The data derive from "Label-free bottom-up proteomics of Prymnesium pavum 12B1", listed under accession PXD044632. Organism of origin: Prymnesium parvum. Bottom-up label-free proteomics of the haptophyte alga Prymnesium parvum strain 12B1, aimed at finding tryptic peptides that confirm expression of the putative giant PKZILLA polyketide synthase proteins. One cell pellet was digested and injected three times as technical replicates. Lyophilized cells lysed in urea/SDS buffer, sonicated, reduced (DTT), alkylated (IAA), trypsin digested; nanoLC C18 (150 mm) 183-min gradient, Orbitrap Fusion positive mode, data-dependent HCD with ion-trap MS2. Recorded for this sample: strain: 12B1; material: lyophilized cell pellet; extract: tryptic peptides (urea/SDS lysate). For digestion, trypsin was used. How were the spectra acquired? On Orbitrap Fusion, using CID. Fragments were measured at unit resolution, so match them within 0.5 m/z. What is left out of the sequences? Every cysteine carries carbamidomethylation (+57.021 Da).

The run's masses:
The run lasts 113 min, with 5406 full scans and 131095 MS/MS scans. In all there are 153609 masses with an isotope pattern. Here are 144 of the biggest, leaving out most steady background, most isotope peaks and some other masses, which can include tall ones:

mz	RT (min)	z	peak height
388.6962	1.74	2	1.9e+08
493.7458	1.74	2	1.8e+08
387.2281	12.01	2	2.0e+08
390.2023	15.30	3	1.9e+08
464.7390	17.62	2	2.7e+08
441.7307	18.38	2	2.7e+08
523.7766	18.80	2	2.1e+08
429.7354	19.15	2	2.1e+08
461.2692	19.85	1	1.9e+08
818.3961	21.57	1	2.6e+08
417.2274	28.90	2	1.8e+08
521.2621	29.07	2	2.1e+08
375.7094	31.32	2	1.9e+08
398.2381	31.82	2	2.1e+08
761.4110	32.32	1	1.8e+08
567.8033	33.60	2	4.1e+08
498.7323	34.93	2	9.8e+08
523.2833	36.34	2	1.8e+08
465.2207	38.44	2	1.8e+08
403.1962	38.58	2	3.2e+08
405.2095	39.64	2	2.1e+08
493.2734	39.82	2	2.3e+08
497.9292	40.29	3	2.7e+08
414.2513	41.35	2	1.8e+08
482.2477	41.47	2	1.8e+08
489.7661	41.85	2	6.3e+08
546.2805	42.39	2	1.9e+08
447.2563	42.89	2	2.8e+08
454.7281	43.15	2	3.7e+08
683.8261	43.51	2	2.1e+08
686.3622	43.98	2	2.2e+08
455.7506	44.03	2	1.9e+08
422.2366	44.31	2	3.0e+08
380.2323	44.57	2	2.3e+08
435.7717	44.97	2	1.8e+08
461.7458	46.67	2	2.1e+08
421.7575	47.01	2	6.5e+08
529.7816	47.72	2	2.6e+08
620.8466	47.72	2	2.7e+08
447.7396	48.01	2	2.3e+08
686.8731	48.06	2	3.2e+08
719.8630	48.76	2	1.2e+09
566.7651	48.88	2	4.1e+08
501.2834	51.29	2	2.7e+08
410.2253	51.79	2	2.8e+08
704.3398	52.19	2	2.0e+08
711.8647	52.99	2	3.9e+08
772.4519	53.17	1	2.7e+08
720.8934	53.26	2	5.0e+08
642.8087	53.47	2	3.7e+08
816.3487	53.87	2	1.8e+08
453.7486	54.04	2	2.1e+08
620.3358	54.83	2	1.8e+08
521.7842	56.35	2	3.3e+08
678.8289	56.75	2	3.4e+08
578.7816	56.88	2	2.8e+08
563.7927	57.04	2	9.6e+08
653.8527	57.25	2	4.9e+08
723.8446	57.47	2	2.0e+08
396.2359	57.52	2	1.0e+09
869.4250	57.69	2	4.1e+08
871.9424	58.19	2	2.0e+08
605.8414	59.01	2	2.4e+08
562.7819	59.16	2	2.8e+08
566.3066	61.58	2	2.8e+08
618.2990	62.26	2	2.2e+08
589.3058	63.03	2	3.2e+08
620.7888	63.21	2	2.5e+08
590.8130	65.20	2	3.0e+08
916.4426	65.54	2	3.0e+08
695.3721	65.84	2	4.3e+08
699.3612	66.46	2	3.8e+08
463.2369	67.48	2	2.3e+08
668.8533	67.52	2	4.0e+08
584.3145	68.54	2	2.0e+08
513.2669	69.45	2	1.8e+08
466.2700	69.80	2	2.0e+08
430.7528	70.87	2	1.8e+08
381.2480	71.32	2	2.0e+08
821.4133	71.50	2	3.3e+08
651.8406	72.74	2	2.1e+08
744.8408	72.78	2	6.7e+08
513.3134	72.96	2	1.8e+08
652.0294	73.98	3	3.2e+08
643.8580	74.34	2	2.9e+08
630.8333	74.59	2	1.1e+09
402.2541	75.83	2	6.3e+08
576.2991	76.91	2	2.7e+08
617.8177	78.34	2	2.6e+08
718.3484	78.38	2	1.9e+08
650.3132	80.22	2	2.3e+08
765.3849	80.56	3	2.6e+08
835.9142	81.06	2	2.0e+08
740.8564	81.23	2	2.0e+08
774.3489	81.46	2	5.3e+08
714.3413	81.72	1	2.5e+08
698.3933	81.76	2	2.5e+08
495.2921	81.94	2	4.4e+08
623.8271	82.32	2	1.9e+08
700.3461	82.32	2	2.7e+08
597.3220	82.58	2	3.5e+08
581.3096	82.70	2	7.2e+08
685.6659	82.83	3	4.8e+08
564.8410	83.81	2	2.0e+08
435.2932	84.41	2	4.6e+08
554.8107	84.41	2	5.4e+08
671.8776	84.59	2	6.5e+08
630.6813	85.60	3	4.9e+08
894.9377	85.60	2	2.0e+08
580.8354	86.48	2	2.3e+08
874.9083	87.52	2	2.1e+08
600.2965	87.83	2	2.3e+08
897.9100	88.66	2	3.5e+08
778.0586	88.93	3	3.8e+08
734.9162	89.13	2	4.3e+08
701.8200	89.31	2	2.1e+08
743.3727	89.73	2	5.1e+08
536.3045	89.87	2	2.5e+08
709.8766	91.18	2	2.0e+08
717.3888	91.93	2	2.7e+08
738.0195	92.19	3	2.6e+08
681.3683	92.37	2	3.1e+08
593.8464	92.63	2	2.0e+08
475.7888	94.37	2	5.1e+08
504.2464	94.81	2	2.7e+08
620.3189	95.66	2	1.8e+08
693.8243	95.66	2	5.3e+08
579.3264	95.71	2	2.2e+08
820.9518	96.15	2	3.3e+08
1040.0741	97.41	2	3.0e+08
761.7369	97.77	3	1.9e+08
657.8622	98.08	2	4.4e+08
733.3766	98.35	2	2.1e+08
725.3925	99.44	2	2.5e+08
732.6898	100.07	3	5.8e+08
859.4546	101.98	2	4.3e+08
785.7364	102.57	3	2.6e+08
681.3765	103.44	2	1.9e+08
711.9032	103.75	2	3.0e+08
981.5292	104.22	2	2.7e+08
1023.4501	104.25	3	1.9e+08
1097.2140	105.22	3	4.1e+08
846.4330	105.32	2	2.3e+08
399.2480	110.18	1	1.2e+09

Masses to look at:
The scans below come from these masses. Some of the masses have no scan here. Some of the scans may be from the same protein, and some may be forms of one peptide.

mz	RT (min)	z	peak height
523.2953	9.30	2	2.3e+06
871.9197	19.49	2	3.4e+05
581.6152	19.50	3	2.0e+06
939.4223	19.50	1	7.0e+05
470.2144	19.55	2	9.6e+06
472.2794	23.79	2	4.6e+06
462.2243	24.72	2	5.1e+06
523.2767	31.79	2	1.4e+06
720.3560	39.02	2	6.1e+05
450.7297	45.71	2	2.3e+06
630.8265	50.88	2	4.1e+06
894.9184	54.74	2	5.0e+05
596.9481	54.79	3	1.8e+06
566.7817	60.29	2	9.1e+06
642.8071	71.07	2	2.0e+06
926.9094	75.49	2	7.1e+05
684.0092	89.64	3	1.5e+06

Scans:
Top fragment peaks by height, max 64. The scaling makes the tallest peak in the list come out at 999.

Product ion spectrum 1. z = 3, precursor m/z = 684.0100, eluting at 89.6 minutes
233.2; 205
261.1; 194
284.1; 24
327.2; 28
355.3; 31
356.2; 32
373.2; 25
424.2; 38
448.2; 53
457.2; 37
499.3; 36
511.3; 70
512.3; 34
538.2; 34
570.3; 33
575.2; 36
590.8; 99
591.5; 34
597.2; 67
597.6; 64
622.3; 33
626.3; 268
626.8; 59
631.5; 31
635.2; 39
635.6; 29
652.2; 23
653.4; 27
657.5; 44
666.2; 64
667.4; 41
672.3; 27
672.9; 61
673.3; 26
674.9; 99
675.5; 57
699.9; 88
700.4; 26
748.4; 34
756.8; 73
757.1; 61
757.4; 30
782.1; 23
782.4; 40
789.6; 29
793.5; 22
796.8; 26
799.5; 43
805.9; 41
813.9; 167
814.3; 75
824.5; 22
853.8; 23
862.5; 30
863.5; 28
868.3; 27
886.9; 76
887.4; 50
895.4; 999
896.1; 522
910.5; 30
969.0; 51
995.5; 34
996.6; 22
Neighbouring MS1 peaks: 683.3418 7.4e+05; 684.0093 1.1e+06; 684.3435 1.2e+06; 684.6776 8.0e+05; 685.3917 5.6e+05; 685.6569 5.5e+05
Top hit: LFYNNFASVVANGGHVNAR, probability 0.99
Fragment ions: [(653.4, "y6"), (824.5, "y8"), (590.8, "y12 2+"), (626.3, "y13 2+"), (699.9, "y14 2+"), (813.9, "y16 2+"), (969.0, "y18 2+"), (261.1, "b2"), (424.2, "b3"), (538.2, "b4"), (652.2, "b5"), (799.5, "b6"), (233.2, "a2"), (895.4, "y9 or y17 2+")]

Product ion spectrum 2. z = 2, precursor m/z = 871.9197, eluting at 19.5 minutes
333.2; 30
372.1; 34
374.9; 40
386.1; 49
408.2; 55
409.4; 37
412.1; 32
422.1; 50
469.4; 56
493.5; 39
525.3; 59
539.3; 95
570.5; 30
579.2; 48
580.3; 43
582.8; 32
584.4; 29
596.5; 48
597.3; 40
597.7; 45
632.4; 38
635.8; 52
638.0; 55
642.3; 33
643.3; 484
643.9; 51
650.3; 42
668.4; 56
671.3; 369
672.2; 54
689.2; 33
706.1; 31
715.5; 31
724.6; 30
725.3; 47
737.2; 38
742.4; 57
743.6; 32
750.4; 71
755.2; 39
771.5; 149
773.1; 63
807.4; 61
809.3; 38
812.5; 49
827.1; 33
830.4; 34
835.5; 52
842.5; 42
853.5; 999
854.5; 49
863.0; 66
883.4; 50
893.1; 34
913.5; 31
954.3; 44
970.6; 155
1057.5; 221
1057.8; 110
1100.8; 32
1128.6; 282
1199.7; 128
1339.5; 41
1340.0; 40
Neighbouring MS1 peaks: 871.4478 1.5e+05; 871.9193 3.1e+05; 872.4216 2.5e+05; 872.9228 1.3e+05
Top hit: GGEGGDAAASGAAKPAAASAR, probability 0.99
Fragment ions: [(333.2, "y3"), (643.3, "y7"), (771.5, "y8"), (842.5, "y9"), (913.5, "y10"), (970.6, "y11"), (1057.5, "y12"), (1128.6, "y13"), (1199.7, "y14"), (750.4, "y18 2+"), (830.4, "b11"), (386.1, "y4-H2O"), (668.4, "b9-H2O"), (755.2, "b10-H2O"), (883.4, "b12-H2O")]

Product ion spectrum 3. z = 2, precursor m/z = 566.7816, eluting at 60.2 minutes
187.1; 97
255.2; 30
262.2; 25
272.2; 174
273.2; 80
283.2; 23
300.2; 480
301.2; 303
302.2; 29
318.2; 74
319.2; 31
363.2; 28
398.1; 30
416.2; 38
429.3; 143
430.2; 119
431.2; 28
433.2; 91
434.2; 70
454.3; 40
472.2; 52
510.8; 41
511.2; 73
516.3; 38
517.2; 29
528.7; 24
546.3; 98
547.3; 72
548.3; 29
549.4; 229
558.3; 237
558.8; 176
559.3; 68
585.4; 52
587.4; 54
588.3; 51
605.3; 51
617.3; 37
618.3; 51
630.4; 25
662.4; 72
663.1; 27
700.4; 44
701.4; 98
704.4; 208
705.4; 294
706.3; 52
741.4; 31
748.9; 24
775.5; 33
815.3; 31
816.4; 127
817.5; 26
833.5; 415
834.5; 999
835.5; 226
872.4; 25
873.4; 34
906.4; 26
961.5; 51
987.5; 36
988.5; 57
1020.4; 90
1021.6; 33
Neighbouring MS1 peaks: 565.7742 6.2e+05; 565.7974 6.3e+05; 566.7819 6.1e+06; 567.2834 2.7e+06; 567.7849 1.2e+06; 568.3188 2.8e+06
Top hit: IWESALDGNK, probability 0.99
Fragment ions: [(318.2, "y3"), (433.2, "y4"), (546.3, "y5"), (617.3, "y6"), (704.4, "y7"), (833.5, "y8"), (300.2, "b2"), (429.3, "b3"), (516.3, "b4"), (587.4, "b5"), (700.4, "b6"), (872.4, "b8"), (816.4, "y8-NH3"), (272.2, "a2"), (817.5, "y8-NH3 isotope")]

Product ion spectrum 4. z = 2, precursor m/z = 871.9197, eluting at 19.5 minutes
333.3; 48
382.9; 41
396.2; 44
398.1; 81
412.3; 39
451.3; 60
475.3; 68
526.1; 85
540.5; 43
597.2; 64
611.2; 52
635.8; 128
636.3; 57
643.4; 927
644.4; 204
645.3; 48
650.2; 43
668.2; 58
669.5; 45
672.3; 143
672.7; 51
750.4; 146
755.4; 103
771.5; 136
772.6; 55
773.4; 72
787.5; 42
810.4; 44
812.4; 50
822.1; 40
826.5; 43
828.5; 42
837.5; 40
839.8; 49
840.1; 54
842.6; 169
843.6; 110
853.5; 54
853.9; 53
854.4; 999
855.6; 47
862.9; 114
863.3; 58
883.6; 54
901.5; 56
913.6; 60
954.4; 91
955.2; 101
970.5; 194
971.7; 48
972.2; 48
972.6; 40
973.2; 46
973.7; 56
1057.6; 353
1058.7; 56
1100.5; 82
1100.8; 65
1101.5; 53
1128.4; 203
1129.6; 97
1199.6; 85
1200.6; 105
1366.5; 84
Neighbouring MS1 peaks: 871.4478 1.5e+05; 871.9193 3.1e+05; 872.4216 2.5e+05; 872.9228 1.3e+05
Same precursor as scan 2 and at about the same time. Recurring here: that scan's y7, y8, y9, y10, y11, y12, y14 and y18 2+.
Top hit: GGEGGDAAASGAAKPAAASAR, probability 0.99
Fragment ions: [(333.3, "y3"), (475.3, "y5"), (643.4, "y7"), (771.5, "y8"), (842.6, "y9"), (913.6, "y10"), (970.5, "y11"), (1057.6, "y12"), (1199.6, "y14"), (635.8, "y15 2+"), (750.4, "y18 2+"), (773.4, "b10"), (901.5, "b12"), (1100.5, "b14"), (526.1, "b7-H2O"), (597.2, "b8-H2O"), (668.2, "b9-H2O"), (755.4, "b10-H2O"), (812.4, "b11-H2O"), (954.4, "b13-H2O"), (862.9, "precursor-H2O 2+"), (644.4, "y7 isotope"), (772.6, "y8 isotope"), (1058.7, "y12 isotope")]

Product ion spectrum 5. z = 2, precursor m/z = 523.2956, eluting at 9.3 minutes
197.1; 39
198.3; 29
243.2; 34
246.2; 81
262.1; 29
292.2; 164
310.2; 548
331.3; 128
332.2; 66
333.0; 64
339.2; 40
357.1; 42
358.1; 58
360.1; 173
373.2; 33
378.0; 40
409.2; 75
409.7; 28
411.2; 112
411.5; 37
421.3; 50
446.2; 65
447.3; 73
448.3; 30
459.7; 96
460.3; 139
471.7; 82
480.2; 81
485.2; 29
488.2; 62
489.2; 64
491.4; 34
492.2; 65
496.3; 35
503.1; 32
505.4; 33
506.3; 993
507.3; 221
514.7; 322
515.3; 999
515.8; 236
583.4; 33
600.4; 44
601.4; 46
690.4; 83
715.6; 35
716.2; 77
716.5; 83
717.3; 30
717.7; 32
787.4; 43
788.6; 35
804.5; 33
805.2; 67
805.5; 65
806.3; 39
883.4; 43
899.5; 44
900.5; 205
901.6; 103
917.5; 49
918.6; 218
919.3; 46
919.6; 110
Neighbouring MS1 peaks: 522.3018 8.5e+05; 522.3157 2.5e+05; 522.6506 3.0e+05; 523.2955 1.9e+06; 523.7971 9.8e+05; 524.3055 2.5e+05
Top hit: KLDKDDAIK, probability 0.99
Fragment ions: [(331.3, "y3"), (446.2, "y4"), (804.5, "y7"), (917.5, "y8"), (459.7, "y8 2+"), (357.1, "b3"), (600.4, "b5"), (787.4, "y7-NH3"), (900.5, "y8-NH3"), (339.2, "b3-H2O"), (583.4, "b5-NH3"), (514.7, "precursor-H2O 2+"), (901.6, "y8-NH3 isotope")]

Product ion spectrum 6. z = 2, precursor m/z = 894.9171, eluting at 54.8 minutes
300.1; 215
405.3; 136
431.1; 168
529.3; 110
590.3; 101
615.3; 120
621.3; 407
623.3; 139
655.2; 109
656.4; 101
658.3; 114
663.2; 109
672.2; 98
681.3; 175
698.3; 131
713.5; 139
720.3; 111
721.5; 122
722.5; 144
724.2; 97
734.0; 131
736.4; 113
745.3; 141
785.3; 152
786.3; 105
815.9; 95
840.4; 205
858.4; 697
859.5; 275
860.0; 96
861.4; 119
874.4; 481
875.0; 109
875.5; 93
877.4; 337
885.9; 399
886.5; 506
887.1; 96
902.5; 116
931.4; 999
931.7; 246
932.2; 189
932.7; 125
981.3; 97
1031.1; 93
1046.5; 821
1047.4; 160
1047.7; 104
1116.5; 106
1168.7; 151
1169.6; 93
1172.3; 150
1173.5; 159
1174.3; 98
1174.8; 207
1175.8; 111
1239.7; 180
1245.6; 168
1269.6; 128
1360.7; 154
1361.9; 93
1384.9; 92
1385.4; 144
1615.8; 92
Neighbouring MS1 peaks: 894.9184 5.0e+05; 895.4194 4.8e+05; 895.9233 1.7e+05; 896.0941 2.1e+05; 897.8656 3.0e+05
Top hit: LWEDAKDGPGVTDTER, probability 0.99
Fragment ions: [(405.3, "y3"), (621.3, "y5"), (720.3, "y6"), (874.4, "y8"), (931.4, "y9"), (1046.5, "y10"), (1174.8, "y11"), (1245.6, "y12"), (623.3, "y12 2+"), (1360.7, "y13"), (745.3, "y14 2+"), (300.1, "b2"), (615.3, "b5"), (858.4, "b7"), (1168.7, "b11"), (1269.6, "b12"), (840.4, "b7-H2O"), (885.9, "precursor-H2O 2+"), (859.5, "b7 isotope"), (1047.4, "y10 isotope"), (1169.6, "b11 isotope"), (1175.8, "y11 isotope"), (1361.9, "y13 isotope")]

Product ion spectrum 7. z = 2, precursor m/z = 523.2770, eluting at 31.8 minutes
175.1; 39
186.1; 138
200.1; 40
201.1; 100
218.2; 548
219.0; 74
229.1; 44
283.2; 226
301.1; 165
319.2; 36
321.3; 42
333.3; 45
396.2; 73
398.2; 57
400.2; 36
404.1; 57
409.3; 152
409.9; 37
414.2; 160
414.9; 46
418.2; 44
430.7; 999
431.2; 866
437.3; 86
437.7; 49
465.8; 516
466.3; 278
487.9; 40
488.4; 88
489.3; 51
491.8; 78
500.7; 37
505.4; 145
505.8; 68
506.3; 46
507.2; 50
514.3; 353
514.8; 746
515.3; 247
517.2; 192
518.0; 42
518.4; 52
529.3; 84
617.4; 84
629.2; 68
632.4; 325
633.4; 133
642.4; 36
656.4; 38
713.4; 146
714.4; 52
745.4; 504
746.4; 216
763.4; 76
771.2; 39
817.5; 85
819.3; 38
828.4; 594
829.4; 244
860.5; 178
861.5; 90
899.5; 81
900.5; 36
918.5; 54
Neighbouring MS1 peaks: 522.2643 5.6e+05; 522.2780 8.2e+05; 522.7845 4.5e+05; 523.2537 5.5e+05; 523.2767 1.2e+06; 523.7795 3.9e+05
Top hit: DGKIDLADAK, probability 0.99
Fragment ions: [(218.2, "y2"), (333.3, "y3"), (404.1, "y4"), (517.2, "y5"), (632.4, "y6"), (745.4, "y7"), (437.3, "y8 2+"), (465.8, "y9 2+"), (301.1, "b3"), (414.2, "b4"), (529.3, "b5"), (642.4, "b6"), (713.4, "b7"), (828.4, "b8"), (899.5, "b9"), (200.1, "y2-H2O"), (201.1, "y2-NH3"), (283.2, "b3-H2O"), (396.2, "b4-H2O"), (514.8, "precursor-H2O 2+"), (633.4, "y6 isotope"), (714.4, "b7 isotope"), (746.4, "y7 isotope"), (829.4, "b8 isotope"), (900.5, "b9 isotope")]

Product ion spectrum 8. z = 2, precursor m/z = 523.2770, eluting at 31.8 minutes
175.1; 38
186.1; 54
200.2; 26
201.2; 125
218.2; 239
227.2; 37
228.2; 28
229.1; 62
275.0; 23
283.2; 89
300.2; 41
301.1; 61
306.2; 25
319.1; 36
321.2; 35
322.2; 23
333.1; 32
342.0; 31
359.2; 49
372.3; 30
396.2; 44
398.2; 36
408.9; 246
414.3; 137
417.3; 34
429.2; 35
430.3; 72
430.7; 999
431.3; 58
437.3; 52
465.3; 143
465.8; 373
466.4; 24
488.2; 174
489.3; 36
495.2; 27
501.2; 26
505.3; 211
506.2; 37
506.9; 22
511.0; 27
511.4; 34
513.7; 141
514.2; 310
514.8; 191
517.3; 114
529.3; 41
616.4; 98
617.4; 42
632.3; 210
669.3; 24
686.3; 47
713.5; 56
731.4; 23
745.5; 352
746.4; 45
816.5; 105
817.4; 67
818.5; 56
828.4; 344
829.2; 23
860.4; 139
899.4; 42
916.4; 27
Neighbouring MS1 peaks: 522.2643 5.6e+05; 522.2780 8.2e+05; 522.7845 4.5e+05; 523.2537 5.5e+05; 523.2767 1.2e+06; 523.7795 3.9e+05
The same precursor as scan 7 and at about the same time. The peaks in common include scan 7's b9, y2, y3, y5, y6, y7, y8 2+ and y9 2+.
Top hit: DGKIDLADAK, probability 0.99
Fragment ions: [(218.2, "y2"), (333.1, "y3"), (517.3, "y5"), (632.3, "y6"), (745.5, "y7"), (437.3, "y8 2+"), (465.8, "y9 2+"), (301.1, "b3"), (414.3, "b4"), (529.3, "b5"), (713.5, "b7"), (828.4, "b8"), (899.4, "b9"), (200.2, "y2-H2O"), (201.2, "y2-NH3"), (283.2, "b3-H2O"), (396.2, "b4-H2O"), (514.2, "precursor-H2O 2+"), (746.4, "y7 isotope")]

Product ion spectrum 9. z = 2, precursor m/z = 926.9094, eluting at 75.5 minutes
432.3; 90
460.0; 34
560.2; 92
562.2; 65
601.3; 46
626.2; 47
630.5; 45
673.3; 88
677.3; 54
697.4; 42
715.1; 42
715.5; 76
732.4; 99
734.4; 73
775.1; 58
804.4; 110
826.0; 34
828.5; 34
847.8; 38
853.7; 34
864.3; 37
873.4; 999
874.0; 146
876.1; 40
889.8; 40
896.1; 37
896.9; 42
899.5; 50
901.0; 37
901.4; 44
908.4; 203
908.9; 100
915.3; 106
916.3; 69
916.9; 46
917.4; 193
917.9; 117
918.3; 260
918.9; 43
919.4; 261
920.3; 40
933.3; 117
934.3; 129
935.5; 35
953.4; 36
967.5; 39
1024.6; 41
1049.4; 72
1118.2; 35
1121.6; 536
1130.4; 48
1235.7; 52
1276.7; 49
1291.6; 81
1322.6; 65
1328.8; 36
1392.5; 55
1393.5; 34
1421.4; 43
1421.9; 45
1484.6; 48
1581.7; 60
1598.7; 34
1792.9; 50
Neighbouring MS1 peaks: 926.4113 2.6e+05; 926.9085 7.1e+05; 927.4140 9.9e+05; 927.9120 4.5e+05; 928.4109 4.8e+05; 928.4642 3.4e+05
Top hit: LGECASNPGYMLGACPR, probability 0.99
Fragment ions: [(432.3, "y3"), (560.2, "y5"), (673.3, "y6"), (804.4, "y7"), (967.5, "y8"), (1024.6, "y9"), (1121.6, "y10"), (1235.7, "y11"), (697.4, "y13 2+"), (732.4, "b7"), (1049.4, "b10"), (1581.7, "b15"), (1276.7, "b12-NH3"), (917.9, "precursor-H2O 2+")]

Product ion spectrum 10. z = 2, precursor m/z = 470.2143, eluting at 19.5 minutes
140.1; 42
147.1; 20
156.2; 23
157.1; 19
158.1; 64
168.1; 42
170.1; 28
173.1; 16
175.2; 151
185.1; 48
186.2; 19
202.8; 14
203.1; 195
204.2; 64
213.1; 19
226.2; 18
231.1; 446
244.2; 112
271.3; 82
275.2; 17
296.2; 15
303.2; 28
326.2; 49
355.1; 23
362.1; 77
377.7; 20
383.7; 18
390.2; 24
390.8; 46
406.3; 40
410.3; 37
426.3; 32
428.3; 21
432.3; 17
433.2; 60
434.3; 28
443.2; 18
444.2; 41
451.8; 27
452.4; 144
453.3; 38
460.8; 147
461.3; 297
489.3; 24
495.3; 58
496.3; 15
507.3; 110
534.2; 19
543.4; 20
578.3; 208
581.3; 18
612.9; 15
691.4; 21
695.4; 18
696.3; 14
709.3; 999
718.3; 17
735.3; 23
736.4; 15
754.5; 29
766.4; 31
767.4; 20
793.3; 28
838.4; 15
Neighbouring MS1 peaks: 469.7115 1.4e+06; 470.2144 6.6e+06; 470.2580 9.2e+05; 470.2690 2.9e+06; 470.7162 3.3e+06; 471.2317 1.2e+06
Top hit: TEMATMQK, probability 0.99
Fragment ions: [(147.1, "y1"), (406.3, "y3"), (507.3, "y4"), (578.3, "y5"), (709.3, "y6"), (231.1, "b2"), (362.1, "b3"), (433.2, "b4"), (793.3, "b7"), (489.3, "y4-H2O"), (691.4, "y6-H2O"), (203.1, "a2"), (461.3, "precursor-H2O 2+")]

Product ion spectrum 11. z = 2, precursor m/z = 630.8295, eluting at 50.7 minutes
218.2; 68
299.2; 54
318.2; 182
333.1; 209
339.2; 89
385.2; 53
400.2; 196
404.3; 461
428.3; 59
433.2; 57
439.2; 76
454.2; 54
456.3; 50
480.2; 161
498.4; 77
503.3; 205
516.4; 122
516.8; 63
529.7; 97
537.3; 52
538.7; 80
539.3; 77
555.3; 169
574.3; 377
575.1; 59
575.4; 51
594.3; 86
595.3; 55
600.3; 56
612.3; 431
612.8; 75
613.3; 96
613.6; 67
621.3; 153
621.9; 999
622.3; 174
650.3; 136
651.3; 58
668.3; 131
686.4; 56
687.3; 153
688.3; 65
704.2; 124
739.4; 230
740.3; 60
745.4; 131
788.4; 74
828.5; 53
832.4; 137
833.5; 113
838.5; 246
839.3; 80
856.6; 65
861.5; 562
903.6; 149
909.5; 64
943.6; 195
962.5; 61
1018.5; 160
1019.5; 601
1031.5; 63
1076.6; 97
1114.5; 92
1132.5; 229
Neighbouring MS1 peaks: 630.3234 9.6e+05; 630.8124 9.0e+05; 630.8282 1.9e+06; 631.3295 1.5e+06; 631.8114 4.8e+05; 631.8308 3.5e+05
Compared with scan 3, the neutral mass is about 128.10 Da heavier. The peaks in common include that scan's y3, y4 and y7. Moved by the same mass: scan 3's b2 to 428.3 (b3 here), b6 to 828.5 (b7 here).
Top hit: KIWESALDGNK, probability 0.98
Fragment ions: [(318.2, "y3"), (433.2, "y4"), (704.2, "y7"), (1019.5, "y9"), (1132.5, "y10"), (428.3, "b3"), (828.5, "b7"), (943.6, "b8"), (1114.5, "b10"), (600.3, "y6-NH3"), (686.4, "y7-H2O"), (539.3, "b4-H2O"), (400.2, "a3"), (687.3, "y7-NH3 or a6"), (621.9, "precursor-H2O 2+")]

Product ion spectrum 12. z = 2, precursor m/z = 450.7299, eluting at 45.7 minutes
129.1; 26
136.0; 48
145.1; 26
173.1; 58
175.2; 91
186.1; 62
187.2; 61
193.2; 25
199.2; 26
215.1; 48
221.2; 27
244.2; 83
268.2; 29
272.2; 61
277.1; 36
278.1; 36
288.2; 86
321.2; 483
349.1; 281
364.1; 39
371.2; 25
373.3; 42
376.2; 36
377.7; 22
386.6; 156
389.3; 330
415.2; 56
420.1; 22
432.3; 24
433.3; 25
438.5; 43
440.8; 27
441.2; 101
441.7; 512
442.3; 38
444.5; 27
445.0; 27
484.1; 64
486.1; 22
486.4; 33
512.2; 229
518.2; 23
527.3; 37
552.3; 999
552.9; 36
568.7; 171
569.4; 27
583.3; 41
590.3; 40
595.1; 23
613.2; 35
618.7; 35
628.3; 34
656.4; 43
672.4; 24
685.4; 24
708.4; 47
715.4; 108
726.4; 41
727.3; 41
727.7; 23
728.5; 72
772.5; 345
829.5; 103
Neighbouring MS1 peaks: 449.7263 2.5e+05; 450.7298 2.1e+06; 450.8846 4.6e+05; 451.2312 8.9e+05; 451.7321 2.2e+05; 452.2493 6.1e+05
Top hit: AGGYYTLR, probability 0.99
Fragment ions: [(175.2, "y1"), (288.2, "y2"), (389.3, "y3"), (552.3, "y4"), (715.4, "y5"), (772.5, "y6"), (386.6, "y6 2+"), (829.5, "y7"), (129.1, "b2"), (186.1, "b3"), (349.1, "b4"), (512.2, "b5"), (613.2, "b6"), (726.4, "b7"), (708.4, "b7-H2O"), (321.2, "a4"), (441.7, "precursor-H2O 2+"), (136.0, "Y immonium")]

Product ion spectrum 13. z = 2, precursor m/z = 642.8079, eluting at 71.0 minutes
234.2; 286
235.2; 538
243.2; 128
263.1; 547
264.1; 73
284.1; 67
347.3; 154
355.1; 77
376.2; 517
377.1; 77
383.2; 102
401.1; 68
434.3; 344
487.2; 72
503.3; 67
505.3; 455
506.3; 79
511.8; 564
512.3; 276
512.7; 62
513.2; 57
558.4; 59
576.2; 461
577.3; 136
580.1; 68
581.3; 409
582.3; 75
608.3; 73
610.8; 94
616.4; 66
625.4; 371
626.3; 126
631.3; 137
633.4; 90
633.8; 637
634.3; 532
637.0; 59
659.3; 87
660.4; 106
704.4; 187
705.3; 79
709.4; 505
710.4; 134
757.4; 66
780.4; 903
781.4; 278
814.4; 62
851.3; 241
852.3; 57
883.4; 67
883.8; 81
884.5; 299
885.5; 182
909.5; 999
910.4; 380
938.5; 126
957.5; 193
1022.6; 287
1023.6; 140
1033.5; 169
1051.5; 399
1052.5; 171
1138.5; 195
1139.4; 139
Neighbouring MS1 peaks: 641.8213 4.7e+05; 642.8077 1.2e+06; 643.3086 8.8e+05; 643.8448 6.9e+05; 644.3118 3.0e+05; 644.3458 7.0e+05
Top hit: DFLEAQM(ox)SLSK, probability 0.99
Fragment ions: [(234.2, "y2"), (347.3, "y3"), (434.3, "y4"), (581.3, "y5"), (709.4, "y6"), (780.4, "y7"), (909.5, "y8"), (1022.6, "y9"), (511.8, "y9 2+"), (263.1, "b2"), (376.2, "b3"), (505.3, "b4"), (576.2, "b5"), (704.4, "b6"), (851.3, "b7"), (938.5, "b8"), (1051.5, "b9"), (1138.5, "b10"), (487.2, "b4-H2O"), (558.4, "b5-H2O"), (1033.5, "b9-H2O"), (235.2, "a2"), (633.8, "precursor-H2O 2+"), (377.1, "b3 isotope"), (506.3, "b4 isotope"), (577.3, "b5 isotope"), (582.3, "y5 isotope"), (705.3, "b6 isotope"), (710.4, "y6 isotope"), (781.4, "y7 isotope"), (852.3, "b7 isotope"), (910.4, "y8 isotope"), (1023.6, "y9 isotope"), (1052.5, "b9 isotope"), (1139.4, "b10 isotope")]

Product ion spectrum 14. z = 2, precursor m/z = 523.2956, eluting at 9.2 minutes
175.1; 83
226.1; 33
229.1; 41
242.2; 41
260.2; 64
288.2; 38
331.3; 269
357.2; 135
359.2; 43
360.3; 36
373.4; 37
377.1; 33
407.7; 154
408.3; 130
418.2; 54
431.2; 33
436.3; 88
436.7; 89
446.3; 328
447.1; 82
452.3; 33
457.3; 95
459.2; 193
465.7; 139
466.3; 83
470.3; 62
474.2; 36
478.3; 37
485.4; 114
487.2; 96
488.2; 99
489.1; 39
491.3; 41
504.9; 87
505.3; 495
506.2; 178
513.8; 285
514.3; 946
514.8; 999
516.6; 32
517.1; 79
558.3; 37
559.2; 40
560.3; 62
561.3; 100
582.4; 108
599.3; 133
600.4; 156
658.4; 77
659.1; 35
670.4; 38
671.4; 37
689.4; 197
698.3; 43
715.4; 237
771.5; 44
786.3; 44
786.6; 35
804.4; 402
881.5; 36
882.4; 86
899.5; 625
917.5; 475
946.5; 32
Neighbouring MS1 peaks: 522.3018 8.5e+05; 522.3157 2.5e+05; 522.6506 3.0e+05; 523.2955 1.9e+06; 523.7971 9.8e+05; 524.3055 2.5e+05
Same precursor as scan 5 and at about the same time. Recurring here: scan 5's b3, b5, y3, y4, y7, y8 and y8 2+.
Top hit: KLDKDDAIK, probability 0.99
Fragment ions: [(260.2, "y2"), (331.3, "y3"), (446.3, "y4"), (561.3, "y5"), (689.4, "y6"), (804.4, "y7"), (917.5, "y8"), (459.2, "y8 2+"), (357.2, "b3"), (485.4, "b4"), (600.4, "b5"), (715.4, "b6"), (899.5, "b8"), (582.4, "b5-H2O"), (698.3, "b6-NH3"), (881.5, "b8-H2O"), (882.4, "b8-NH3"), (514.3, "precursor-H2O 2+"), (447.1, "y4 isotope")]

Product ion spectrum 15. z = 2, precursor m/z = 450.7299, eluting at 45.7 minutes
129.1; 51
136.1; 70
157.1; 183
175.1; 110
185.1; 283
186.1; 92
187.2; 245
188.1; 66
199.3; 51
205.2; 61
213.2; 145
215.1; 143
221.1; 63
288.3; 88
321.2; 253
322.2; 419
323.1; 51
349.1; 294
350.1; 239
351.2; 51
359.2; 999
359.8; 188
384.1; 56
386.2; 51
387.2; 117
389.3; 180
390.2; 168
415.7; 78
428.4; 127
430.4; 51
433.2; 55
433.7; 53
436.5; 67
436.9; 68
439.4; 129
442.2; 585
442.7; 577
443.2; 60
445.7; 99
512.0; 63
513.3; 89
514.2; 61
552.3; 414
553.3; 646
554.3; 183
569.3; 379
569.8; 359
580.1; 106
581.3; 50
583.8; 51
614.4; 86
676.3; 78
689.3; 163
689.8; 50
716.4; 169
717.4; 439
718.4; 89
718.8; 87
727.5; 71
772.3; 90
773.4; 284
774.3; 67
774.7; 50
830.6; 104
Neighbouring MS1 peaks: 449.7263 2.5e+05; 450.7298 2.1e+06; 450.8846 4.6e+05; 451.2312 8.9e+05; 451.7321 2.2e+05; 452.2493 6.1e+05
The same precursor as scan 12 and at about the same time. Shared peaks include scan 12's b2, b4, y1, y2, y3, y4 and y6.
Top hit: AGGYYTLR, probability 0.99
Fragment ions: [(175.1, "y1"), (288.3, "y2"), (389.3, "y3"), (552.3, "y4"), (772.3, "y6"), (129.1, "b2"), (349.1, "b4"), (157.1, "y1-H2O"), (136.1, "Y immonium")]

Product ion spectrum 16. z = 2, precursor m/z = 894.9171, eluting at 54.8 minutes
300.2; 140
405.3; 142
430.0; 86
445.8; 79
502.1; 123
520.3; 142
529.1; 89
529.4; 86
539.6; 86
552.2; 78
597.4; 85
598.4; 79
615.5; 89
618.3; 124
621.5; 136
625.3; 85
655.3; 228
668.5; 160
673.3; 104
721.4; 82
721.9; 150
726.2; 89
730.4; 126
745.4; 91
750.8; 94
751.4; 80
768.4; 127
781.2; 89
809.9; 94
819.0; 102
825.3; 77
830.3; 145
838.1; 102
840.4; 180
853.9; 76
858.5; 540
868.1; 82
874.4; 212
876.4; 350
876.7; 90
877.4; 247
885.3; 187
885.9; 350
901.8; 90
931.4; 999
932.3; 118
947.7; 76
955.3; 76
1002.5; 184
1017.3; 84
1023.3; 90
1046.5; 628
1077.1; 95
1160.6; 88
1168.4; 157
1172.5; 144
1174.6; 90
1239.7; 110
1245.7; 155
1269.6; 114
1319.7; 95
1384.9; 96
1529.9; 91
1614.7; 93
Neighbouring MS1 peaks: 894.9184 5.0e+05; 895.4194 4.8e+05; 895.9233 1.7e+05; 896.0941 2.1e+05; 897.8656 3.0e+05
Same precursor as scan 6 and at about the same time. The peaks in common include that scan's y3, y5, y8, y9, y10, y11, y12 and y14 2+.
Top hit: LWEDAKDGPGVTDTER, probability 0.99
Fragment ions: [(405.3, "y3"), (520.3, "y4"), (621.5, "y5"), (874.4, "y8"), (931.4, "y9"), (1046.5, "y10"), (1174.6, "y11"), (1245.7, "y12"), (745.4, "y14 2+"), (300.2, "b2"), (858.5, "b7"), (1269.6, "b12"), (1614.7, "b15"), (597.4, "b5-H2O"), (840.4, "b7-H2O"), (885.9, "precursor-H2O 2+"), (932.3, "y9 isotope")]

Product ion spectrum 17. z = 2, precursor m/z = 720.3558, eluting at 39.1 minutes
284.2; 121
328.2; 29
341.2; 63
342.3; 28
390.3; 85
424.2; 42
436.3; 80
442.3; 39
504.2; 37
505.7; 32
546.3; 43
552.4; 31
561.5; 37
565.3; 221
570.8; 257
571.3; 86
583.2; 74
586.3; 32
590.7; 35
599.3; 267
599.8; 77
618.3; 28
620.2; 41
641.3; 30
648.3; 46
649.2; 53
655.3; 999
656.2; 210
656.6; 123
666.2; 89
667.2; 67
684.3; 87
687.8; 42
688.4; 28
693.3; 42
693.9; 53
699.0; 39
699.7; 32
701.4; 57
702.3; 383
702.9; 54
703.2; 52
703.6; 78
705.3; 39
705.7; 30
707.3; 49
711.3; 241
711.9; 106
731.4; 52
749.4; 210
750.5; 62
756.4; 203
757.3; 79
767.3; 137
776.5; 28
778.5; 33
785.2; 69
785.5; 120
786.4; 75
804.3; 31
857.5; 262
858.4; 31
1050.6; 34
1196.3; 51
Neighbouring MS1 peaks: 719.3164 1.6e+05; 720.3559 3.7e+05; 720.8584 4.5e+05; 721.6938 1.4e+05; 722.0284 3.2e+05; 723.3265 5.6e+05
Top hit: ELGPGETTPPAGSAR, probability 0.99
Fragment ions: [(390.3, "y4"), (655.3, "y7"), (756.4, "y8"), (857.5, "y9"), (570.8, "y12 2+"), (599.3, "y13 2+"), (583.2, "b6"), (684.3, "b7"), (785.5, "b8"), (1050.6, "b11"), (436.3, "b5-H2O"), (565.3, "b6-H2O"), (666.2, "b7-H2O"), (767.3, "b8-H2O"), (711.3, "precursor-H2O 2+"), (656.2, "y7 isotope"), (757.3, "y8 isotope"), (786.4, "b8 isotope"), (858.4, "y9 isotope")]

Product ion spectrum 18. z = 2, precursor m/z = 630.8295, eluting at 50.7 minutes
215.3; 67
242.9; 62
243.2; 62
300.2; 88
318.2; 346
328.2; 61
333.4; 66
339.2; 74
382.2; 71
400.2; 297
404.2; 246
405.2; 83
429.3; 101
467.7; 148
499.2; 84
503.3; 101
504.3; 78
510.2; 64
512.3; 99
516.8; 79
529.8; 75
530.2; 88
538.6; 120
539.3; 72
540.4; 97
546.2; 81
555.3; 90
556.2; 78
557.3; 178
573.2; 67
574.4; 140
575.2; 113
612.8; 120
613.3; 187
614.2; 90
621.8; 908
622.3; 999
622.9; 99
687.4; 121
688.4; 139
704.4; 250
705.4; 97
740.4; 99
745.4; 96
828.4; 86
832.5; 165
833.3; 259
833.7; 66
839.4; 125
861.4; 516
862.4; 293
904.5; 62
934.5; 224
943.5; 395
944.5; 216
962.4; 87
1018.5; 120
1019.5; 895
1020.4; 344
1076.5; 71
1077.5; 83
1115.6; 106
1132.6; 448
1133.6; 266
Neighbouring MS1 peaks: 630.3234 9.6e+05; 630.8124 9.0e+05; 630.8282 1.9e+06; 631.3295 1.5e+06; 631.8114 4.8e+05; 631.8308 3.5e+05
The same precursor as scan 11 and at about the same time. Recurring here: scan 11's b7, b8, y3, y7, y9 and y10.
Top hit: KIWESALDGNK, probability 0.99
Fragment ions: [(318.2, "y3"), (704.4, "y7"), (833.3, "y8"), (1019.5, "y9"), (510.2, "y9 2+"), (1132.6, "y10"), (557.3, "b4"), (828.4, "b7"), (943.5, "b8"), (243.2, "y2-H2O"), (300.2, "y3-H2O"), (1115.6, "y10-NH3"), (539.3, "b4-H2O"), (540.4, "b4-NH3"), (400.2, "a3"), (687.4, "y7-NH3 or a6"), (621.8, "precursor-H2O 2+"), (705.4, "y7 isotope"), (944.5, "b8 isotope"), (1020.4, "y9 isotope"), (1133.6, "y10 isotope")]

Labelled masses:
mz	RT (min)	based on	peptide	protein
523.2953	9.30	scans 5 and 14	KLDKDDAIK	Uncharacterized protein (A0AB34INT6)
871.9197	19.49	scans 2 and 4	GGEGGDAAASGAAKPAAASAR	ER membrane protein complex subunit 10 (A0AB34JJF4)
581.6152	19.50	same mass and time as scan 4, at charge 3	GGEGGDAAASGAAKPAAASAR	ER membrane protein complex subunit 10 (A0AB34JJF4)
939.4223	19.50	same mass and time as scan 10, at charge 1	TEMATMQK	Uncharacterized protein (A0AB34INT6)
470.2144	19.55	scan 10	TEMATMQK	Uncharacterized protein (A0AB34INT6)
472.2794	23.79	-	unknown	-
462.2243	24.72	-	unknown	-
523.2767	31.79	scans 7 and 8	DGKIDLADAK	Uncharacterized protein (A0AB34INT6)
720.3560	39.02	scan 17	ELGPGETTPPAGSAR	ShKT domain-containing protein (A0AB34JR98)
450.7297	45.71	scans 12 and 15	AGGYYTLR	ER membrane protein complex subunit 10 (A0AB34JJF4)
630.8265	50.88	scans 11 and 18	KIWESALDGNK	Uncharacterized protein (A0AB34INT6)
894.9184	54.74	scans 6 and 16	LWEDAKDGPGVTDTER	Uncharacterized protein (A0AB34INT6)
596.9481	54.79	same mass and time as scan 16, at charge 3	LWEDAKDGPGVTDTER	Uncharacterized protein (A0AB34INT6)
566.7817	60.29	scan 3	IWESALDGNK	Uncharacterized protein (A0AB34INT6)
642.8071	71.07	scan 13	DFLEAQM(ox)SLSK	Uncharacterized protein (A0AB34INT6)
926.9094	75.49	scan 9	LGECASNPGYMLGACPR	ShKT domain-containing protein (A0AB34JR98)
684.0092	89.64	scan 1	LFYNNFASVVANGGHVNAR	ER membrane protein complex subunit 10 (A0AB34JJF4)

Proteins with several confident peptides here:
- Scans 1, 2, 4, 12 and 15: 3 peptides of ER membrane protein complex subunit 10 (AB1Y20_021190, A0AB34JJF4). These scans cover residues 64-82, 102-109 and 262-282 of its 285 residues.
- Scans 3, 5, 6, 7, 8, 10, 11, 13, 14, 16 and 18: 7 peptides of Uncharacterized protein (AB1Y20_011272, A0AB34INT6). These scans cover residues 36-60, 117-137, 141-148 and 161-171 of its 171 residues.
- Scans 9 and 17: 2 peptides of ShKT domain-containing protein (AB1Y20_018258, A0AB34JR98). These scans cover residues 96-110 and 416-432 of its 644 residues.